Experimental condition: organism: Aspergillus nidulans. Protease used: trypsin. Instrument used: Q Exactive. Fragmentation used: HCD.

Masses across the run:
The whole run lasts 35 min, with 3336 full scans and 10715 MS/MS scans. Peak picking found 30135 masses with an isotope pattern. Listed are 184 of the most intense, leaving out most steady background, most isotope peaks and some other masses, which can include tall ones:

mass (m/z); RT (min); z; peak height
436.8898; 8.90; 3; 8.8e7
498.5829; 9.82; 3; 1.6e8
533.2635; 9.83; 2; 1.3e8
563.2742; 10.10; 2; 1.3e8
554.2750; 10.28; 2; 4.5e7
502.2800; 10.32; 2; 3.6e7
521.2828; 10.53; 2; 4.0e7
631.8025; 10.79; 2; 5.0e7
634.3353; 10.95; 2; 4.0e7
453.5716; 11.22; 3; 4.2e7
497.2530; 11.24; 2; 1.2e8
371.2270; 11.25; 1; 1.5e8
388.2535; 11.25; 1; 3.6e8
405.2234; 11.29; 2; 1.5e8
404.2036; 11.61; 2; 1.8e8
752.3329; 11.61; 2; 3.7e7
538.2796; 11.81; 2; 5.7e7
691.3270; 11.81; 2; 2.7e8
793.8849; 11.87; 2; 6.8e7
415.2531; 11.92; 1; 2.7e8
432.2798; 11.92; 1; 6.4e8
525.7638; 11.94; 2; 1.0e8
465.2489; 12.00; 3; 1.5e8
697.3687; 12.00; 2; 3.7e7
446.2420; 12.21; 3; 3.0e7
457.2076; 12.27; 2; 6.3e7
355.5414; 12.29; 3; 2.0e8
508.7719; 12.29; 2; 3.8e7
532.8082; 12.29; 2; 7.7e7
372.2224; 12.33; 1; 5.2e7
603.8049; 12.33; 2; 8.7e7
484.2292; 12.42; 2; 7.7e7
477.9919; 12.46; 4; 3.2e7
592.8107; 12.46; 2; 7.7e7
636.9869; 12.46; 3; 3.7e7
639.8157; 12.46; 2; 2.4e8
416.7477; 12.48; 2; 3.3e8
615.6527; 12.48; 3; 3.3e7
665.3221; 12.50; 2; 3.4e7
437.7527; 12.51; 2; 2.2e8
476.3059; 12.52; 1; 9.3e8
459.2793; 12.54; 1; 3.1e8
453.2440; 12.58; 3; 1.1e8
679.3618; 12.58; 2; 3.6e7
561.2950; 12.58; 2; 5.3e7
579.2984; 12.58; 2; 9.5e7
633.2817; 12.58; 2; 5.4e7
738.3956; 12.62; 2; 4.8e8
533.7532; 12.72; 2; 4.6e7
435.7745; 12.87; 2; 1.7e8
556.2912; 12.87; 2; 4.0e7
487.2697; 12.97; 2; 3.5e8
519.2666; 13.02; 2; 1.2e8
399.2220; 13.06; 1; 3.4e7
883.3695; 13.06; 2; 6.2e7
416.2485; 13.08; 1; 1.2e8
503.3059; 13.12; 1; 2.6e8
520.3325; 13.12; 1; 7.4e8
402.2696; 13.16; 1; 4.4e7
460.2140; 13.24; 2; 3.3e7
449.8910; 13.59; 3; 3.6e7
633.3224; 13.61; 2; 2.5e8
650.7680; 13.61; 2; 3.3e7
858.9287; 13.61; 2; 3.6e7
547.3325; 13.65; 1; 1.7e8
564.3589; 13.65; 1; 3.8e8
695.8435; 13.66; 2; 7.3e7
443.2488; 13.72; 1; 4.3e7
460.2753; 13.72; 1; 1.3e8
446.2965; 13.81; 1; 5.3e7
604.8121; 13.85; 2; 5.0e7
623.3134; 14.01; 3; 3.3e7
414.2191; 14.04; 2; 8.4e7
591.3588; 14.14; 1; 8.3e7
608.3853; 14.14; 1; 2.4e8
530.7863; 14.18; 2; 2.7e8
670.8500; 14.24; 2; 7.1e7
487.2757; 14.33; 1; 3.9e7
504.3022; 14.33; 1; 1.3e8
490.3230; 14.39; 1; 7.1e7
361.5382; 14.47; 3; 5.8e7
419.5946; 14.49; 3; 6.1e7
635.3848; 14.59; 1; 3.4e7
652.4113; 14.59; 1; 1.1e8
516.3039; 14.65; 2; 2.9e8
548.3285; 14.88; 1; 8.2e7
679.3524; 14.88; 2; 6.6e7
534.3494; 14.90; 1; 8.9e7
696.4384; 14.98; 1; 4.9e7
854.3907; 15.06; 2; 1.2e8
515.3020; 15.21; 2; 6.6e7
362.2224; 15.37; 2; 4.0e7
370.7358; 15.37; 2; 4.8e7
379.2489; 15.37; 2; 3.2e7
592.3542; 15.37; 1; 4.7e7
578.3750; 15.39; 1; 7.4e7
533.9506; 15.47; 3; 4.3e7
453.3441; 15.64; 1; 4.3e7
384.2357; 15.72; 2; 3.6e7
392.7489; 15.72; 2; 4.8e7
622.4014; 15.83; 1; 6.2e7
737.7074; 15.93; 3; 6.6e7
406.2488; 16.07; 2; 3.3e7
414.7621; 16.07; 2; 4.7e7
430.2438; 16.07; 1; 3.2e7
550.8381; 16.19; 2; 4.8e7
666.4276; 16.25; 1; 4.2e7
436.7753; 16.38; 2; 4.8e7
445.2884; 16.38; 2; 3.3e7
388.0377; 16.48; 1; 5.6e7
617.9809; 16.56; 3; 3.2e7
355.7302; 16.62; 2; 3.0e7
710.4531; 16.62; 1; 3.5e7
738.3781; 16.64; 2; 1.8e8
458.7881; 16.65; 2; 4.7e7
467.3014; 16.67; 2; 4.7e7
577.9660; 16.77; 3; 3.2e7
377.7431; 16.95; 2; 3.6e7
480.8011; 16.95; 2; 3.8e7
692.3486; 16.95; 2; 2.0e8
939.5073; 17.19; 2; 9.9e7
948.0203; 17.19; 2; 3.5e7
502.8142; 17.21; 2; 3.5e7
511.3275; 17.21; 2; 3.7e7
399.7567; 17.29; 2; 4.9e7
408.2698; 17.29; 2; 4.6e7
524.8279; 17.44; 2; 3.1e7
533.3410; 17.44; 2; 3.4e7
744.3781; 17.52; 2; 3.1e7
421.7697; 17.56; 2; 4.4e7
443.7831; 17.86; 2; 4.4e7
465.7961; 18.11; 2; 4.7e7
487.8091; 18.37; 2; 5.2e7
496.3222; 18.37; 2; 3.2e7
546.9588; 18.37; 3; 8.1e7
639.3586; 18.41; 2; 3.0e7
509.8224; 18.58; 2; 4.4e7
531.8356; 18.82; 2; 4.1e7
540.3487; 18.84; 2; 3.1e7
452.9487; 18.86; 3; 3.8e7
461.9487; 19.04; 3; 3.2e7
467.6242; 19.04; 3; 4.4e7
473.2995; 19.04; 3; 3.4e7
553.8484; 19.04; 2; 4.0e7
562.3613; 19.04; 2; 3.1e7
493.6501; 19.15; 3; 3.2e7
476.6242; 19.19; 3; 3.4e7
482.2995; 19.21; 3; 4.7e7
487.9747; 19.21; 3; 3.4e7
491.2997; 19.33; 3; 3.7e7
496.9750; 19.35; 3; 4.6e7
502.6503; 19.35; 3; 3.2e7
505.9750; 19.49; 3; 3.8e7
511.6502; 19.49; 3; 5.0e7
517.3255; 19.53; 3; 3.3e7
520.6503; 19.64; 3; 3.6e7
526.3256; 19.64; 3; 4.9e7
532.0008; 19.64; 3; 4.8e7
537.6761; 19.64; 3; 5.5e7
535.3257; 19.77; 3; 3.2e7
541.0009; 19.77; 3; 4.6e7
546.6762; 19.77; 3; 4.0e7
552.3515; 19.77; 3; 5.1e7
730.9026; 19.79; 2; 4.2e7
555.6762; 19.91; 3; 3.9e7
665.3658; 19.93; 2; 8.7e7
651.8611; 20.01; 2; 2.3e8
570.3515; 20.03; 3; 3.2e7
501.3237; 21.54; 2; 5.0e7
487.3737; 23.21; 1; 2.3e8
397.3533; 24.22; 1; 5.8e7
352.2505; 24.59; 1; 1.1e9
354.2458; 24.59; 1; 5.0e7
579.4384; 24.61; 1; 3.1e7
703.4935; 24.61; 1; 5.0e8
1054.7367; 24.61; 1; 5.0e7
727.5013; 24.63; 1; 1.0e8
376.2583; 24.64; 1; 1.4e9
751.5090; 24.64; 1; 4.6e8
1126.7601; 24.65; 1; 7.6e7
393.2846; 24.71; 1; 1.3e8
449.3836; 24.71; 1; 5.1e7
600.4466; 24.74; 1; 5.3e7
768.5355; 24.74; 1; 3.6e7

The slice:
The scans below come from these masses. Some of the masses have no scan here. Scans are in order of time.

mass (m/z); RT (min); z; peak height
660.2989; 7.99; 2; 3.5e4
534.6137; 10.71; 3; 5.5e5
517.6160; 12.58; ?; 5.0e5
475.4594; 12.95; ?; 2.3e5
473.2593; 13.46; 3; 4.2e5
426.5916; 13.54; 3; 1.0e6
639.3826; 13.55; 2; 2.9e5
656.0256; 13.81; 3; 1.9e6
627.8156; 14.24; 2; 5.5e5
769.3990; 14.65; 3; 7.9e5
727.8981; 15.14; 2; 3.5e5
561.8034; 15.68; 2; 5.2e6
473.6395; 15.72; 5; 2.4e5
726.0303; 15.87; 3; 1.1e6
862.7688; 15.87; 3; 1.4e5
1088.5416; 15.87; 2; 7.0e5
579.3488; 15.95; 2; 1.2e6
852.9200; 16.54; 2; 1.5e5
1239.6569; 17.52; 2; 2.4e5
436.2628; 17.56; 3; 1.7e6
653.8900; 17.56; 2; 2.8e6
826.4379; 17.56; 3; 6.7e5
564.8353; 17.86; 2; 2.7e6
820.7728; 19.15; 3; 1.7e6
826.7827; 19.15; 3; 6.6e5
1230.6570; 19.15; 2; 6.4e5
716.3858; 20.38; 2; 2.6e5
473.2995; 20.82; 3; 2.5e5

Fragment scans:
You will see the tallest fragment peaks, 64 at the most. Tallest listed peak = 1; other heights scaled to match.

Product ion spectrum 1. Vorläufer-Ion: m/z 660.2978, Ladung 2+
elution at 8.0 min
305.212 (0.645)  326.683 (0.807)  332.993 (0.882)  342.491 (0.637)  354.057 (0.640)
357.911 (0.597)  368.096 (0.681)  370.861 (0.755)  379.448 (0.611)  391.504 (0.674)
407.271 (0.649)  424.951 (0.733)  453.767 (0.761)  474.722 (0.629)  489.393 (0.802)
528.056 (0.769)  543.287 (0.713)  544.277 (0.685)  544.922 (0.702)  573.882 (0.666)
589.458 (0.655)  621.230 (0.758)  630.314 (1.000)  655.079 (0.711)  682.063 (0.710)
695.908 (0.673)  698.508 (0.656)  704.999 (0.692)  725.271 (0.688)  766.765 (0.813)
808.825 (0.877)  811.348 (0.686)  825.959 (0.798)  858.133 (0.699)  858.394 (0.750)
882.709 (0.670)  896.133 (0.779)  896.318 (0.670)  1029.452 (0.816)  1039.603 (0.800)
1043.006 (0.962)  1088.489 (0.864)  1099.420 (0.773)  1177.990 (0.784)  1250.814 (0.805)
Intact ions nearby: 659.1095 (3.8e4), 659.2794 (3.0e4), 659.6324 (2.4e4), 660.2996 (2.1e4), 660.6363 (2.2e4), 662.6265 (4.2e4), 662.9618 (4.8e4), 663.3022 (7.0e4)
Peaks accounted for: no ion series assigned
Assignment: unidentified

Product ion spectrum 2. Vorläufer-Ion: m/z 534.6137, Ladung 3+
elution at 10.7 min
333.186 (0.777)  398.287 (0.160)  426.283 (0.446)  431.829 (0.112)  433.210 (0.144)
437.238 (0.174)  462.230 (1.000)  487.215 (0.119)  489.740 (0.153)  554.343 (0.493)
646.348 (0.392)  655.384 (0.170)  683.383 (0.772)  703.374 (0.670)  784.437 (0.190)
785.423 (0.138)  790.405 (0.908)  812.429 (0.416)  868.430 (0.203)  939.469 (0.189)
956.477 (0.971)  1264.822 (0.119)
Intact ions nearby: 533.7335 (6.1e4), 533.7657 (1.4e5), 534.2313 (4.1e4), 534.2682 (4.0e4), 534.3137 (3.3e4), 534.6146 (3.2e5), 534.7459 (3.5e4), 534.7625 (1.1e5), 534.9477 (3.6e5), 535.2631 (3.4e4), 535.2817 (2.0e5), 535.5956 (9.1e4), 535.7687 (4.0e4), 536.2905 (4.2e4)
Peaks accounted for: 333.186: y3, 398.287: a4, 426.283: b4, 462.230: y4, 554.343: b5, 646.348: y6, 655.384: a6, 683.383: b6, 703.374: y7, 790.405: y8, 812.429: b7, 956.477: b9
Assignment: IRGVQEESGLAETGR - high

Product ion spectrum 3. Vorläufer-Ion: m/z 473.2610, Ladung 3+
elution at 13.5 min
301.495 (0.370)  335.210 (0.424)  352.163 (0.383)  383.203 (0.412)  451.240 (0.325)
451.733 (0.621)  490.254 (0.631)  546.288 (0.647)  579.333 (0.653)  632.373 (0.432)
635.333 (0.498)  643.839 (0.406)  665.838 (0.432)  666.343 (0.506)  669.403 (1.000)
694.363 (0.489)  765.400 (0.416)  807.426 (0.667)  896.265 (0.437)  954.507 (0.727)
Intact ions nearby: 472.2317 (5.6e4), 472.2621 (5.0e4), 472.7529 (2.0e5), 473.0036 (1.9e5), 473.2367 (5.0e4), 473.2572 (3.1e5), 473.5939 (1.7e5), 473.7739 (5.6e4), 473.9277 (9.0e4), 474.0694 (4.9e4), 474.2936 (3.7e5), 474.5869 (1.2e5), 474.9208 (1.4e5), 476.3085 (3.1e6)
Peaks accounted for: 546.288: y8^2+, 579.333: y4, 643.839: y10-H2O^2+, 807.426: y6, 954.507: y7
Assignment: LVNHFVT[Formyl]EFKR - very low

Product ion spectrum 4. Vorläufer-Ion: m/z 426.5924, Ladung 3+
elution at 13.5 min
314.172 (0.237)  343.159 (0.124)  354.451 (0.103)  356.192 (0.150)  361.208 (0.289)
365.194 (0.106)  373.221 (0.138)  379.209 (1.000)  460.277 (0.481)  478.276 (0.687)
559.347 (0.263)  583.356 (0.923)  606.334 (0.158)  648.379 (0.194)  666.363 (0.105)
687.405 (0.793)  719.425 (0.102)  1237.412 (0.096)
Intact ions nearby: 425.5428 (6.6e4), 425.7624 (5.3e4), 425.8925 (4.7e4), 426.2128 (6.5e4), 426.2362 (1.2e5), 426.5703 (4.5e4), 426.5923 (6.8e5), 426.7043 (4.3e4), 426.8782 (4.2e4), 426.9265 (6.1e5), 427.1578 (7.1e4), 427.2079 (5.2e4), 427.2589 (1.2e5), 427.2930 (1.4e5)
Peaks accounted for: 314.172: internal VVD, 361.208: y3, 365.194: internal HQV, 379.209: b3, 460.277: y4, 478.276: b4, 559.347: y5, 648.379: b6, 687.405: y7, 719.425: b7
Assignment: IHQVIGAVVDVK - high

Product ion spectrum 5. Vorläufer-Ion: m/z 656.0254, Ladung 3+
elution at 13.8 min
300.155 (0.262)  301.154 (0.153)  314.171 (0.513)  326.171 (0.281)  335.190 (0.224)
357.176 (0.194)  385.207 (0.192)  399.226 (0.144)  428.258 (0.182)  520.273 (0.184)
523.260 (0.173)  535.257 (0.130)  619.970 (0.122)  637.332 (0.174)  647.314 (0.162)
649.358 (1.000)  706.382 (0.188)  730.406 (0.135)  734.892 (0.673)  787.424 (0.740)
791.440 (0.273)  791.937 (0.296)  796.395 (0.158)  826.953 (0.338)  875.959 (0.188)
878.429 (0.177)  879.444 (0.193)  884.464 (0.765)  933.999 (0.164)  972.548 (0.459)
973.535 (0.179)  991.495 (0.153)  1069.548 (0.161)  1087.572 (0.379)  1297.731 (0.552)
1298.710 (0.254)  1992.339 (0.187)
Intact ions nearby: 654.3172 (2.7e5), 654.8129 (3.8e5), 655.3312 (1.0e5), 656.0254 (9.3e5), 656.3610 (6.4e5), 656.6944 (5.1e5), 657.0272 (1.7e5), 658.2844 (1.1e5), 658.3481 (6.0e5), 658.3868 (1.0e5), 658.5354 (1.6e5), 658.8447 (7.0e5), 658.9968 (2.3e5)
Peaks accounted for: 300.155: internal DAL, 314.171: b3, 326.171: internal PID, 335.190: y3, 357.176: internal DALG, 385.207: b4, 399.226: internal VDAL, 520.273: y5, 649.358: y13^2+, 706.382: y14^2+, 730.406: y7, 734.892: y15^2+, 787.424: y8, 791.440: y16^2+, 791.937: y16^2+ 13C, 826.953: y17^2+, 875.959: y18-NH3^2+, 884.464: y18^2+, 933.999: y19^2+, 972.548: y10, 1087.572: y11
Assignment: VVDALGNPIDGKGPINASTK - high

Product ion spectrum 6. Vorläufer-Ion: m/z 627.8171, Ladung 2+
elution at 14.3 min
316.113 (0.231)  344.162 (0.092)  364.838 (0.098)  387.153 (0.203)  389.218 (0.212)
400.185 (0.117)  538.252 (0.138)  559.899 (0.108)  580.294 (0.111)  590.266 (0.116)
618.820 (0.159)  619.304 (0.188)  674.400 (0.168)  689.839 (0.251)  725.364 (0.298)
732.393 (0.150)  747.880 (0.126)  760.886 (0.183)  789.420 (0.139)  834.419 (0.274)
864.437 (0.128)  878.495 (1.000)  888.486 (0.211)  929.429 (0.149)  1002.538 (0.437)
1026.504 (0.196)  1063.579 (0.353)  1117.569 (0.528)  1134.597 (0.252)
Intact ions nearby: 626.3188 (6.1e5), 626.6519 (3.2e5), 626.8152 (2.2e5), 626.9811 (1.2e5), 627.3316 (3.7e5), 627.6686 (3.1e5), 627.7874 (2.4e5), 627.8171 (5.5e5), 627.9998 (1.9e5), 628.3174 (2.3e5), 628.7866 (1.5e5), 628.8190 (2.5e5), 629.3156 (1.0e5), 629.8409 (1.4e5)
Peaks accounted for: 618.820: parent-H2O^2+, 619.304: parent-NH3^2+, 674.400: y5, 789.420: y6, 888.486: y7, 1002.538: y8, 1117.569: y9
Assignment: HDNVDLC[Carbamidomethyl]IIR - high

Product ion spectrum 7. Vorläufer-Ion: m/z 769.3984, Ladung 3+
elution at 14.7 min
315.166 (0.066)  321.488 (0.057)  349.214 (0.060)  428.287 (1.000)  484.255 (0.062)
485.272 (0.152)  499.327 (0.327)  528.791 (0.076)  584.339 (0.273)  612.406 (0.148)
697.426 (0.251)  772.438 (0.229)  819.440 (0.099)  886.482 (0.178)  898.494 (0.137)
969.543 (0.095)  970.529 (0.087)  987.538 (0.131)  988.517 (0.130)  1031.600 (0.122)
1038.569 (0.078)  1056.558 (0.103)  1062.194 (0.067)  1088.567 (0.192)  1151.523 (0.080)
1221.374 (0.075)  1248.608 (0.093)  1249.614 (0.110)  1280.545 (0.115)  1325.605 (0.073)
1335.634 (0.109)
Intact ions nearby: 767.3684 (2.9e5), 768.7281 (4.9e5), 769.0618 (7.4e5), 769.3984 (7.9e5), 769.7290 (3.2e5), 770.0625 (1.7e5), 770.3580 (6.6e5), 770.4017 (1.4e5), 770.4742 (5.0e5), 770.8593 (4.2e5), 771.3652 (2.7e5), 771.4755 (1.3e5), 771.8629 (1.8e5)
Peaks accounted for: 315.166: internal LSN, 349.214: b6^2+, 428.287: y4, 485.272: b4, 499.327: y5, 528.791: b10^2+, 584.339: b5, 612.406: y6, 697.426: b6, 772.438: y7, 886.482: y8, 898.494: b8, 969.543: b9, 987.538: y9, 1038.569: b10-H2O, 1056.558: b10, 1088.567: y10, 1248.608: y11, 1249.614: y11 13C, 1335.634: y12
Assignment: KDIQVLSNASC[Carbamidomethyl]TTNC[Carbamidomethyl]LAPLAK with an M+2 precursor - high

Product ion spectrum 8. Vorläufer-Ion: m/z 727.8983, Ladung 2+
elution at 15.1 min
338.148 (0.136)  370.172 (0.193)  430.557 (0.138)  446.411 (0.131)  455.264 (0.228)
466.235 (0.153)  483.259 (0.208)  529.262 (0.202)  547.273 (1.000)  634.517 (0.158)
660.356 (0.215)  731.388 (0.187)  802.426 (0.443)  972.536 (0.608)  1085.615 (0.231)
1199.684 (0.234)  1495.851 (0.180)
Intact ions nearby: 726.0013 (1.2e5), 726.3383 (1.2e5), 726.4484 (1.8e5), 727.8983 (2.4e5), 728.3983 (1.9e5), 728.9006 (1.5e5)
Peaks accounted for: 370.172: b4, 455.264: a5, 466.235: b5-NH3, 483.259: b5, 529.262: y5-H2O, 547.273: y5, 660.356: y6, 731.388: y7, 802.426: y8, 972.536: y10, 1085.615: y11, 1199.684: y12
Assignment: SPANLGLAALPTSDK - high

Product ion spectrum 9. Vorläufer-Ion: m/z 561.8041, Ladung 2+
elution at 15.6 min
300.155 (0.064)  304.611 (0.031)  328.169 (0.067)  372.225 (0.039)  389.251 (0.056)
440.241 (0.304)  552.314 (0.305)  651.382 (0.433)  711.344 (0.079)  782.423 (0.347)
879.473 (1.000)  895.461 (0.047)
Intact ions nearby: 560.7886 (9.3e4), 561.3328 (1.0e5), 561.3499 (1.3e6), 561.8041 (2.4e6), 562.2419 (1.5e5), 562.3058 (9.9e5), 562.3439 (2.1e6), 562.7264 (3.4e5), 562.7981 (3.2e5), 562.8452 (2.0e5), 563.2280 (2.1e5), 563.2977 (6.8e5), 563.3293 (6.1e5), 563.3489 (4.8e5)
Peaks accounted for: 328.169: internal VPM, 372.225: y3-NH3, 389.251: y3, 440.241: y7^2+, 552.314: y4, 651.382: y5, 782.423: y6, 879.473: y7
Assignment: GSVPMVYLTR - high

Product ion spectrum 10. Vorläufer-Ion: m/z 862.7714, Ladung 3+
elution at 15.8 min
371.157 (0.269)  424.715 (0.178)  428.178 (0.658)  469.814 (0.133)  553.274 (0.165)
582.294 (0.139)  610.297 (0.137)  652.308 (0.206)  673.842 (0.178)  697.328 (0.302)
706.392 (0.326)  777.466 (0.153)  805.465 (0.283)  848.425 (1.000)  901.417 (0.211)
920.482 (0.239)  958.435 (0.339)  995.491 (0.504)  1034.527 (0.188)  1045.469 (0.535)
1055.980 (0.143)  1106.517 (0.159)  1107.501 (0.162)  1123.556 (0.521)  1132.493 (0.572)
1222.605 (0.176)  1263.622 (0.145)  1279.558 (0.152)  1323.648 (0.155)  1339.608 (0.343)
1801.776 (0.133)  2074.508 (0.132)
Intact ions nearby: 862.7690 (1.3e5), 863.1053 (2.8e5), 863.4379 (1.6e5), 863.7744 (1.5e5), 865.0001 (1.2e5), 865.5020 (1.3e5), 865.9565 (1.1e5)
Peaks accounted for: 424.715: y7^2+, 553.274: y9-H2O^2+, 652.308: y5, 673.842: b12-H2O^2+, 706.392: b6, 805.465: b7, 848.425: y7, 920.482: b8, 995.491: y8, 1034.527: b9, 1106.517: y9-NH3, 1123.556: y9, 1222.605: y10, 1263.622: b11, 1323.648: y11
Assignment: RTFTTVVDNQTTVQFPVYQGER - fairly high

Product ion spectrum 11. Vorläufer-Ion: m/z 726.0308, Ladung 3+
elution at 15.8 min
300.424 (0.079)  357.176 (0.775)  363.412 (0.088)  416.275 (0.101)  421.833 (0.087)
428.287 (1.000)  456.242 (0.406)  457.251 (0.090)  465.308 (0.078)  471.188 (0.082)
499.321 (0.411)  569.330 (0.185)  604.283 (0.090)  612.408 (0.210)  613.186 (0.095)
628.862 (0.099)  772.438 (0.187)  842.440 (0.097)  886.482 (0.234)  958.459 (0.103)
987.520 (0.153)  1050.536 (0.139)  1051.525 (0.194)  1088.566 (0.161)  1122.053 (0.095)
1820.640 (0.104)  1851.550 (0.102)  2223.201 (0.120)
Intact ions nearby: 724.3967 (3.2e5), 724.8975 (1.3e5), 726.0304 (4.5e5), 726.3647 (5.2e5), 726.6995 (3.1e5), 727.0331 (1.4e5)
Peaks accounted for: 357.176: b3, 428.287: y4, 456.242: b4, 499.321: y5, 569.330: b5, 612.408: y6, 772.438: y7, 886.482: y8, 987.520: y9, 1088.566: y10
Assignment: DIQVLSNASC[Carbamidomethyl]TTNC[Carbamidomethyl]LAPLAK - high

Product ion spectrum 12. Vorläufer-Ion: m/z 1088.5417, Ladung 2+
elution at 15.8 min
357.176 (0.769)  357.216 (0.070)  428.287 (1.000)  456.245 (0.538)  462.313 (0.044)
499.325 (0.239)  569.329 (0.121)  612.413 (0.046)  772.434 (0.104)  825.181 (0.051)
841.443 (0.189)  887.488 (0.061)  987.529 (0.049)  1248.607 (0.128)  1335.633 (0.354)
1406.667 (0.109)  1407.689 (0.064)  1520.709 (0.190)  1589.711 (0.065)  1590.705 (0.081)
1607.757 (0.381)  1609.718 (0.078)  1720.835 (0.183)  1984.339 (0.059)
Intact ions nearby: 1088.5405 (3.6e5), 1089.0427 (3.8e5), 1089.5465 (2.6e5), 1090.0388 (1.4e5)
The same neutral mass as scan 11, in a different charge state and at about the same time. The peaks in common include that scan's b3, b4, b5, y4, y5, y6, y7 and y9.
Peaks accounted for: 357.176: b3, 428.287: y4, 456.245: b4, 499.325: y5, 569.329: b5, 612.413: y6, 772.434: y7, 841.443: b8, 987.529: y9, 1248.607: y11, 1335.633: y12, 1406.667: y13, 1520.709: y14, 1607.757: y15, 1720.835: y16
Assignment: DIQVLSNASC[Carbamidomethyl]TTNC[Carbamidomethyl]LAPLAK - high

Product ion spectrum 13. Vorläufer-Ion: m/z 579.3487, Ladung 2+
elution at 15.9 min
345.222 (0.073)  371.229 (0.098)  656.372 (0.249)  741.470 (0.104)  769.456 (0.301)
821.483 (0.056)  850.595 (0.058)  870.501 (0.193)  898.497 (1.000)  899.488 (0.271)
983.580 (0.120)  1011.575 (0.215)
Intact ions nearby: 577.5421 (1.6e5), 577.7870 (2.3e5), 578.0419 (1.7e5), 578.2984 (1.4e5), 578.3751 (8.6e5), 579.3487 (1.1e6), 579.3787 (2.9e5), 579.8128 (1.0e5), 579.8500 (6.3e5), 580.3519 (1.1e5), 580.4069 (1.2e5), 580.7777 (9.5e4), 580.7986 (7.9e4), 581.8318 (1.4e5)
Peaks accounted for: 371.229: y3-H2O, 656.372: b5, 769.456: b6, 870.501: a7, 898.497: b7, 983.580: y8-H2O, 1011.575: b8
Assignment: RD[Carbamidomethyl]TLLLELK - medium

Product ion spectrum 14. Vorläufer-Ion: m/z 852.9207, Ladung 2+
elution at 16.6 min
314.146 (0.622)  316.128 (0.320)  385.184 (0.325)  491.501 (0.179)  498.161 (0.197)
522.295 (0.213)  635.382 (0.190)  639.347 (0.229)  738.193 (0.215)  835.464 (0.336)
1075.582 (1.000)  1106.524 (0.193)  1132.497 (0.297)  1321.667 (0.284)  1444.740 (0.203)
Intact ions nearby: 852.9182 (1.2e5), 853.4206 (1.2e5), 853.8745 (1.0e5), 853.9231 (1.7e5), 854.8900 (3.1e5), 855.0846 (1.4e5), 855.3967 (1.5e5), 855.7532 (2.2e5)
Peaks accounted for: 314.146: b3, 385.184: b4, 522.295: y4, 635.382: y5, 1075.582: y9, 1444.740: y13-H2O
Assignment: NQAAMNPQNTIFDIK - fairly high

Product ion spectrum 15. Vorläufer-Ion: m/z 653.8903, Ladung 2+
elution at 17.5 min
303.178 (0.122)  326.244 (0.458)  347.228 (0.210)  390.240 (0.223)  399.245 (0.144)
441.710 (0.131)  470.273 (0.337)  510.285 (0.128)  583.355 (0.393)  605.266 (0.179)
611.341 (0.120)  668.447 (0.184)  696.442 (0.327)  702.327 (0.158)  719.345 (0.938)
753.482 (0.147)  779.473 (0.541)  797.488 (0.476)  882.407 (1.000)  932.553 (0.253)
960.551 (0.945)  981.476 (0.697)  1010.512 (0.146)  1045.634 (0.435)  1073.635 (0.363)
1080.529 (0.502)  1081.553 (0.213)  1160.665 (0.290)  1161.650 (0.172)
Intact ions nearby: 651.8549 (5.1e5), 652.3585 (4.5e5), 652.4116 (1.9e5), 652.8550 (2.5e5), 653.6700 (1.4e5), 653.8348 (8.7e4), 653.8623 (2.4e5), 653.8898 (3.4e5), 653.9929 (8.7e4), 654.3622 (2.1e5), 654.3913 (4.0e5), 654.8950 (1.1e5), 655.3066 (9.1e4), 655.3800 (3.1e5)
Peaks accounted for: 347.228: y3, 390.240: b7-H2O^2+, 399.245: b7^2+, 470.273: b4, 510.285: y4, 583.355: b5, 611.341: y5, 668.447: a6, 696.442: b6, 779.473: b7-H2O, 797.488: b7, 932.553: a8, 960.551: b8, 1045.634: a9, 1073.635: b9, 1160.665: b10
Assignment: RVVDLITYISK - high

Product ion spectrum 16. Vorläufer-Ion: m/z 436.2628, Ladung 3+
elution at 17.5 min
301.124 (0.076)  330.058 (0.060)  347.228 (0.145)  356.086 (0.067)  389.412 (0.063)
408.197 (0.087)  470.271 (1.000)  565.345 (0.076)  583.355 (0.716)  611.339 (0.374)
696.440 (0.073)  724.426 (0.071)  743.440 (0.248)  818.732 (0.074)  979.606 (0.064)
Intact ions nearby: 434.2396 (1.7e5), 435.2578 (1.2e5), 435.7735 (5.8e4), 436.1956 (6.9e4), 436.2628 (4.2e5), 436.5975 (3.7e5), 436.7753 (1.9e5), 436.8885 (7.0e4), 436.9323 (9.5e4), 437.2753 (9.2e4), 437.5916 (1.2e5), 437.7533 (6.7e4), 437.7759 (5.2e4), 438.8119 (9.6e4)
The same neutral mass as scan 15, in a different charge state and at about the same time. Recurring here: that scan's b4, b5, b6, y3 and y5.
Peaks accounted for: 347.228: y3, 470.271: b4, 565.345: b5-H2O, 583.355: b5, 611.339: y5, 696.440: b6, 724.426: y6
Assignment: RVVDLITYISK - fairly high

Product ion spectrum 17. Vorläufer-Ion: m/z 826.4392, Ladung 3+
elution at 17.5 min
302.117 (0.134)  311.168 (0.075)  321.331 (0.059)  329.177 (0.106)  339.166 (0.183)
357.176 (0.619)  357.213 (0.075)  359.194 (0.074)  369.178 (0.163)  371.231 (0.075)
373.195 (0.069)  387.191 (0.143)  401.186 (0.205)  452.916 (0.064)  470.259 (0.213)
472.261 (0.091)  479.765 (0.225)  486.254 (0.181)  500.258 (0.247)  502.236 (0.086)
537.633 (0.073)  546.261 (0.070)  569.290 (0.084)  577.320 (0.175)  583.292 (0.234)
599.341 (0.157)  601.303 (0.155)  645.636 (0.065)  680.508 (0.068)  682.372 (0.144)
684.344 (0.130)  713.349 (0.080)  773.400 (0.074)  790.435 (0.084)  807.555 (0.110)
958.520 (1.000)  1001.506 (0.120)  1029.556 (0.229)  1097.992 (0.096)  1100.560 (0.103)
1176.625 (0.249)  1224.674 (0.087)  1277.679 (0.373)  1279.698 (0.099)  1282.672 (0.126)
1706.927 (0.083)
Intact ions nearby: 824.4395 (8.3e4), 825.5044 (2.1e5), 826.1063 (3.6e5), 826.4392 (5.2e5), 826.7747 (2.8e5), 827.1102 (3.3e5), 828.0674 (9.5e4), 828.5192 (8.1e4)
Peaks accounted for: 302.117: internal PGM[Oxidation], 357.213: y3-H2O, 359.194: a4, 369.178: b4-H2O, 371.231: internal TGVI, 387.191: b4, 401.186: internal PGM[Oxidation]V, 479.765: y9^2+, 486.254: b5, 500.258: internal PGM[Oxidation]VV, 577.320: y5, 599.341: b6, 601.303: internal PGM[Oxidation]VVT, 682.372: b7-H2O, 773.400: y7-NH3, 790.435: y7, 958.520: y9, 1001.506: b10, 1029.556: y10, 1100.560: b11, 1176.625: y11, 1277.679: y12, 1282.672: b13-H2O
Assignment: VETGVITPGM[Oxidation]VVTFAPANVTTEVK with an M+1 precursor - medium; else VETGVITP[Oxidation]GMVVTFAPANVTTEVK with an M+1 precursor - very low

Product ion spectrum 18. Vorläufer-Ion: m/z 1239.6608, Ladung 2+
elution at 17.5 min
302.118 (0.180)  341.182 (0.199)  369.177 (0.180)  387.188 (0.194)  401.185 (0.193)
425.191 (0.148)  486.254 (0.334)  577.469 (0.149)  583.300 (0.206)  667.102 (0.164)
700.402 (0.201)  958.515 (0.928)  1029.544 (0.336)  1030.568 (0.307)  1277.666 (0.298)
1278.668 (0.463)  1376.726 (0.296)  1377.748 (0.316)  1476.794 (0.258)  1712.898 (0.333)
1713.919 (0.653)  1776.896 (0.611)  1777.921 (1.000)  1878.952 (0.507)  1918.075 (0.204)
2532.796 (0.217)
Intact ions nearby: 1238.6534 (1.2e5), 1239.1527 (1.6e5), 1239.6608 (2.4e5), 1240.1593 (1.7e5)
Peaks accounted for: 369.177: b4-H2O, 387.188: b4, 401.185: internal PGM[Oxidation]V, 486.254: b5, 958.515: y9, 1029.544: y10, 1277.666: y12, 1278.668: y12 13C, 1376.726: y13, 1776.896: y17
Assignment: VETGVITPGM[Oxidation]VVTFAPANVTTEVK with an M+2 precursor - medium; else VETGVITP[Oxidation]GMVVTFAPANVTTEVK with an M+2 precursor - very low

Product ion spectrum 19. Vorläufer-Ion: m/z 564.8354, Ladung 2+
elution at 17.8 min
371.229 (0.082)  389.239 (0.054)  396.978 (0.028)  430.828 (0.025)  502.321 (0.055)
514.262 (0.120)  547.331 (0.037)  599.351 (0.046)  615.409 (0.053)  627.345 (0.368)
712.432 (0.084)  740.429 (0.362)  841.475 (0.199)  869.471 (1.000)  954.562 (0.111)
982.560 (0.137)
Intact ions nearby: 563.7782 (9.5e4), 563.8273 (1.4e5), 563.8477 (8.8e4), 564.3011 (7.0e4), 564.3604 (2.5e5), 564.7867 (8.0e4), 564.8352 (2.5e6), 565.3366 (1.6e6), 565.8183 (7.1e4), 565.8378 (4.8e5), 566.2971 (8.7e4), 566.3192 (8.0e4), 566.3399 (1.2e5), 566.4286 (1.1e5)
Peaks accounted for: 371.229: y3-H2O, 389.239: y3, 502.321: y4, 514.262: b4, 599.351: a5, 615.409: y5, 627.345: b5, 712.432: a6, 740.429: b6, 841.475: a7, 869.471: b7, 954.562: a8, 982.560: b8
Assignment: RDT[Formyl]LLLELK - low; else [Formyl]-RDTLLLELK - low

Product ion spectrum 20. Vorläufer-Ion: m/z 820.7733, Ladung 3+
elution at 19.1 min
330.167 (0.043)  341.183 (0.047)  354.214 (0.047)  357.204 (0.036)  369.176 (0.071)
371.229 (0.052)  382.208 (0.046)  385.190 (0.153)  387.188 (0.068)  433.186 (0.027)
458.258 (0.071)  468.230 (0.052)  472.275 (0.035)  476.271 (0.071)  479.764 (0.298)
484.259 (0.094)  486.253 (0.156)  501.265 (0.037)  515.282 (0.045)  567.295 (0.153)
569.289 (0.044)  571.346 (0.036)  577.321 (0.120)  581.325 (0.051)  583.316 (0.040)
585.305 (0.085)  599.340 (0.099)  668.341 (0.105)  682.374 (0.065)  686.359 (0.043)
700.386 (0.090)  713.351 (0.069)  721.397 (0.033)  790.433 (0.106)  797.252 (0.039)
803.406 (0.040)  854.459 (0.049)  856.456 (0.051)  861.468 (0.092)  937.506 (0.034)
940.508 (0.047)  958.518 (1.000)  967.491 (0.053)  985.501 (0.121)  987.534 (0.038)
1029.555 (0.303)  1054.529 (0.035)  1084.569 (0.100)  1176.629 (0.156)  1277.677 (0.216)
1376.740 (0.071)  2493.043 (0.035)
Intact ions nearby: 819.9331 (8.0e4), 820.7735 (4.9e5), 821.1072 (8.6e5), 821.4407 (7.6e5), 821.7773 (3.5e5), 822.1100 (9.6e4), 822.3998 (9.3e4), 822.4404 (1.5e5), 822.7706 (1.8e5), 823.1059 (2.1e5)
Peaks accounted for: 330.167: b3, 369.176: b4-H2O, 371.229: internal TGVI, 382.208: internal PANV, 385.190: internal PGMV, 387.188: b4, 458.258: y4-H2O, 476.271: y4, 479.764: y9^2+, 484.259: internal PGMVV, 486.253: b5, 515.282: y10^2+, 571.346: a6, 577.321: y5, 581.325: b6-H2O, 585.305: internal PGMVVT, 599.340: b6, 682.374: b7-H2O, 700.386: b7, 790.433: y7, 854.459: b9, 861.468: y8, 940.508: y9-H2O, 958.518: y9, 967.491: b10-H2O, 985.501: b10, 1029.555: y10, 1084.569: b11, 1176.629: y11, 1277.677: y12, 1376.740: y13
Assignment: VETGVITPGMVVTFAPANVTTEVK - high

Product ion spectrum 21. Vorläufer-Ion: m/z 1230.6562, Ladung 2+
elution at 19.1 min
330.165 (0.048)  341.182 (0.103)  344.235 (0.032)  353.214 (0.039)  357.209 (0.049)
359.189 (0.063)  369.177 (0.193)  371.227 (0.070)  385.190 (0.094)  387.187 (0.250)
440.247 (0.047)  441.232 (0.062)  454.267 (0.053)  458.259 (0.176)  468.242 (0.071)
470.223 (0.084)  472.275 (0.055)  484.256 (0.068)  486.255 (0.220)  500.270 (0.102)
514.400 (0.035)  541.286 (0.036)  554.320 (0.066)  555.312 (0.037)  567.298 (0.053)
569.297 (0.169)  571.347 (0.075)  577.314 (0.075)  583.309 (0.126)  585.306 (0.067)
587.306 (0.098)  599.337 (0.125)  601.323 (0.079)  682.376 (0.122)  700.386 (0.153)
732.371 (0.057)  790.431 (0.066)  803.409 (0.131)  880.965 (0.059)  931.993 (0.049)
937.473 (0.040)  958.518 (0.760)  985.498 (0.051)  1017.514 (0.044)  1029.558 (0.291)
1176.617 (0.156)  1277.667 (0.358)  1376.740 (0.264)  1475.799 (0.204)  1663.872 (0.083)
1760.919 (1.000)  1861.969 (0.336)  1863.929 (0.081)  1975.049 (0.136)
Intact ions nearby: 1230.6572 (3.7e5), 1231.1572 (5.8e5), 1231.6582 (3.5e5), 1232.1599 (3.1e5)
Same neutral mass as scan 20, in a different charge state and at about the same time. Recurring here: scan 20's b10, y5, y7, y9, y10, y11, y12 and y13.
Peaks accounted for: 330.165: b3, 357.209: y3-H2O, 359.189: a4, 369.177: b4-H2O, 371.227: internal TGVI, 385.190: internal PGMV, 387.187: b4, 458.259: y4-H2O, 468.242: b5-H2O, 484.256: internal PGMVV, 486.255: b5, 571.347: a6, 577.314: y5, 585.306: internal PGMVVT, 599.337: b6, 682.376: b7-H2O, 700.386: b7, 790.431: y7, 880.965: y17^2+, 958.518: y9, 985.498: b10, 1029.558: y10, 1176.617: y11, 1277.667: y12, 1376.740: y13, 1475.799: y14, 1663.872: y16, 1760.919: y17, 1861.969: y18, 1975.049: y19
Assignment: VETGVITPGMVVTFAPANVTTEVK - high

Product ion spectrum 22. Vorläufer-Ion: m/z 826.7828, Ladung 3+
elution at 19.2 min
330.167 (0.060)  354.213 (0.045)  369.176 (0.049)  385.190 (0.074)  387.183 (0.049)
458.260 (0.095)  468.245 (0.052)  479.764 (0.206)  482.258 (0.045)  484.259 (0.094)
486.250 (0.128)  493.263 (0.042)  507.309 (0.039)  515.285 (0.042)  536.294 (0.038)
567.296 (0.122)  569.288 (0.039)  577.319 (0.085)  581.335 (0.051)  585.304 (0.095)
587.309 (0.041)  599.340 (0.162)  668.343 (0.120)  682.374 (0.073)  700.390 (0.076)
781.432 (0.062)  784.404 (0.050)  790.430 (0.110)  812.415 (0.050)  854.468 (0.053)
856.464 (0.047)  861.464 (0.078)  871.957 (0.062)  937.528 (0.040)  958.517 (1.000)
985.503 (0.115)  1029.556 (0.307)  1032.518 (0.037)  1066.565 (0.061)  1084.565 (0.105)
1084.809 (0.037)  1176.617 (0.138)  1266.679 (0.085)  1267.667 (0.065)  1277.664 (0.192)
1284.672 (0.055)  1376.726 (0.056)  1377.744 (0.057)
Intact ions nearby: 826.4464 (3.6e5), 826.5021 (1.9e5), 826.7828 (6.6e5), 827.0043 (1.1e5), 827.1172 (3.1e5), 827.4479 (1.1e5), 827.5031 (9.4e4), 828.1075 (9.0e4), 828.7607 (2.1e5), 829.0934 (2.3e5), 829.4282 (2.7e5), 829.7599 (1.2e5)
Peaks accounted for: 330.167: b3, 369.176: b4-H2O, 387.183: b4, 458.260: y4-H2O, 468.245: b5-H2O, 479.764: y9^2+, 486.250: b5, 515.285: y10^2+, 577.319: y5, 581.335: b6-H2O, 599.340: b6, 682.374: b7-H2O, 700.390: b7, 790.430: y7, 854.468: b9, 861.464: y8, 958.517: y9, 1029.556: y10, 1176.617: y11, 1277.664: y12, 1376.726: y13
Assignment: VETGVITPGM[Oxidation]VVTFAPANVTTEVK with an M+2 precursor - fairly high; else VETGVITP[Oxidation]GMVVTFAPANVTTEVK with an M+2 precursor - very low

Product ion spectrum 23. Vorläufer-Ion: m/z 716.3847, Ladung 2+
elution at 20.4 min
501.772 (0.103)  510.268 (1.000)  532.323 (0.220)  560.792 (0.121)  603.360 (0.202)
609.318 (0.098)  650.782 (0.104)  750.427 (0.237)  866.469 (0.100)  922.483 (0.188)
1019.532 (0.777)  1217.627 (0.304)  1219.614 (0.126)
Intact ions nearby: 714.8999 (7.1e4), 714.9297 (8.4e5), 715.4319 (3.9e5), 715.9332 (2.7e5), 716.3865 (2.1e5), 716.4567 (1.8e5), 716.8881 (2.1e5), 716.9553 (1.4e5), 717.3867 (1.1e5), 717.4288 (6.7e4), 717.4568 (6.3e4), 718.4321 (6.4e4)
Peaks accounted for: 510.268: y9^2+, 532.323: y4, 560.792: y10^2+, 603.360: y5, 609.318: y11^2+, 750.427: y6, 922.483: y8, 1019.532: y9, 1217.627: y11
Assignment: TIPTPGDFAPLFR - high

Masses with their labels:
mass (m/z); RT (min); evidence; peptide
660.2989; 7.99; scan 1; unknown
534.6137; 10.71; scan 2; IRGVQEESGLAETGR
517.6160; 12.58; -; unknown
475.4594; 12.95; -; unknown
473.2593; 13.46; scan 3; LVNHFVT[Formyl]EFKR (only a guess)
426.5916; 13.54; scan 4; IHQVIGAVVDVK
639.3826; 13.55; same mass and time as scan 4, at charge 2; IHQVIGAVVDVK
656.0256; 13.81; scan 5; VVDALGNPIDGKGPINASTK
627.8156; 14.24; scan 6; HDNVDLC[Carbamidomethyl]IIR
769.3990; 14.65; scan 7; KDIQVLSNASC[Carbamidomethyl]TTNC[Carbamidomethyl]LAPLAK with an M+2 precursor
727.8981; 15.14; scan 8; SPANLGLAALPTSDK
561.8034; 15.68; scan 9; GSVPMVYLTR
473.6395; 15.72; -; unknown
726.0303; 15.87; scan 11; DIQVLSNASC[Carbamidomethyl]TTNC[Carbamidomethyl]LAPLAK
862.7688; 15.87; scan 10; RTFTTVVDNQTTVQFPVYQGER
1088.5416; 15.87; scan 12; DIQVLSNASC[Carbamidomethyl]TTNC[Carbamidomethyl]LAPLAK
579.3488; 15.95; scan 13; RD[Carbamidomethyl]TLLLELK (uncertain)
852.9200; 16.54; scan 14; NQAAMNPQNTIFDIK
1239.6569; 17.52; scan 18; VETGVITPGM[Oxidation]VVTFAPANVTTEVK with an M+2 precursor (site uncertain)
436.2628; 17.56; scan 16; RVVDLITYISK
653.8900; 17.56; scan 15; RVVDLITYISK
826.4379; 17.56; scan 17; VETGVITPGM[Oxidation]VVTFAPANVTTEVK with an M+1 precursor (site uncertain)
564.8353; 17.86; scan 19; RDT[Formyl]LLLELK (only a guess)
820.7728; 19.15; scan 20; VETGVITPGMVVTFAPANVTTEVK
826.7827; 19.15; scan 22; VETGVITPGM[Oxidation]VVTFAPANVTTEVK with an M+2 precursor (site uncertain)
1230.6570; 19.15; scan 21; VETGVITPGMVVTFAPANVTTEVK
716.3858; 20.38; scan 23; TIPTPGDFAPLFR
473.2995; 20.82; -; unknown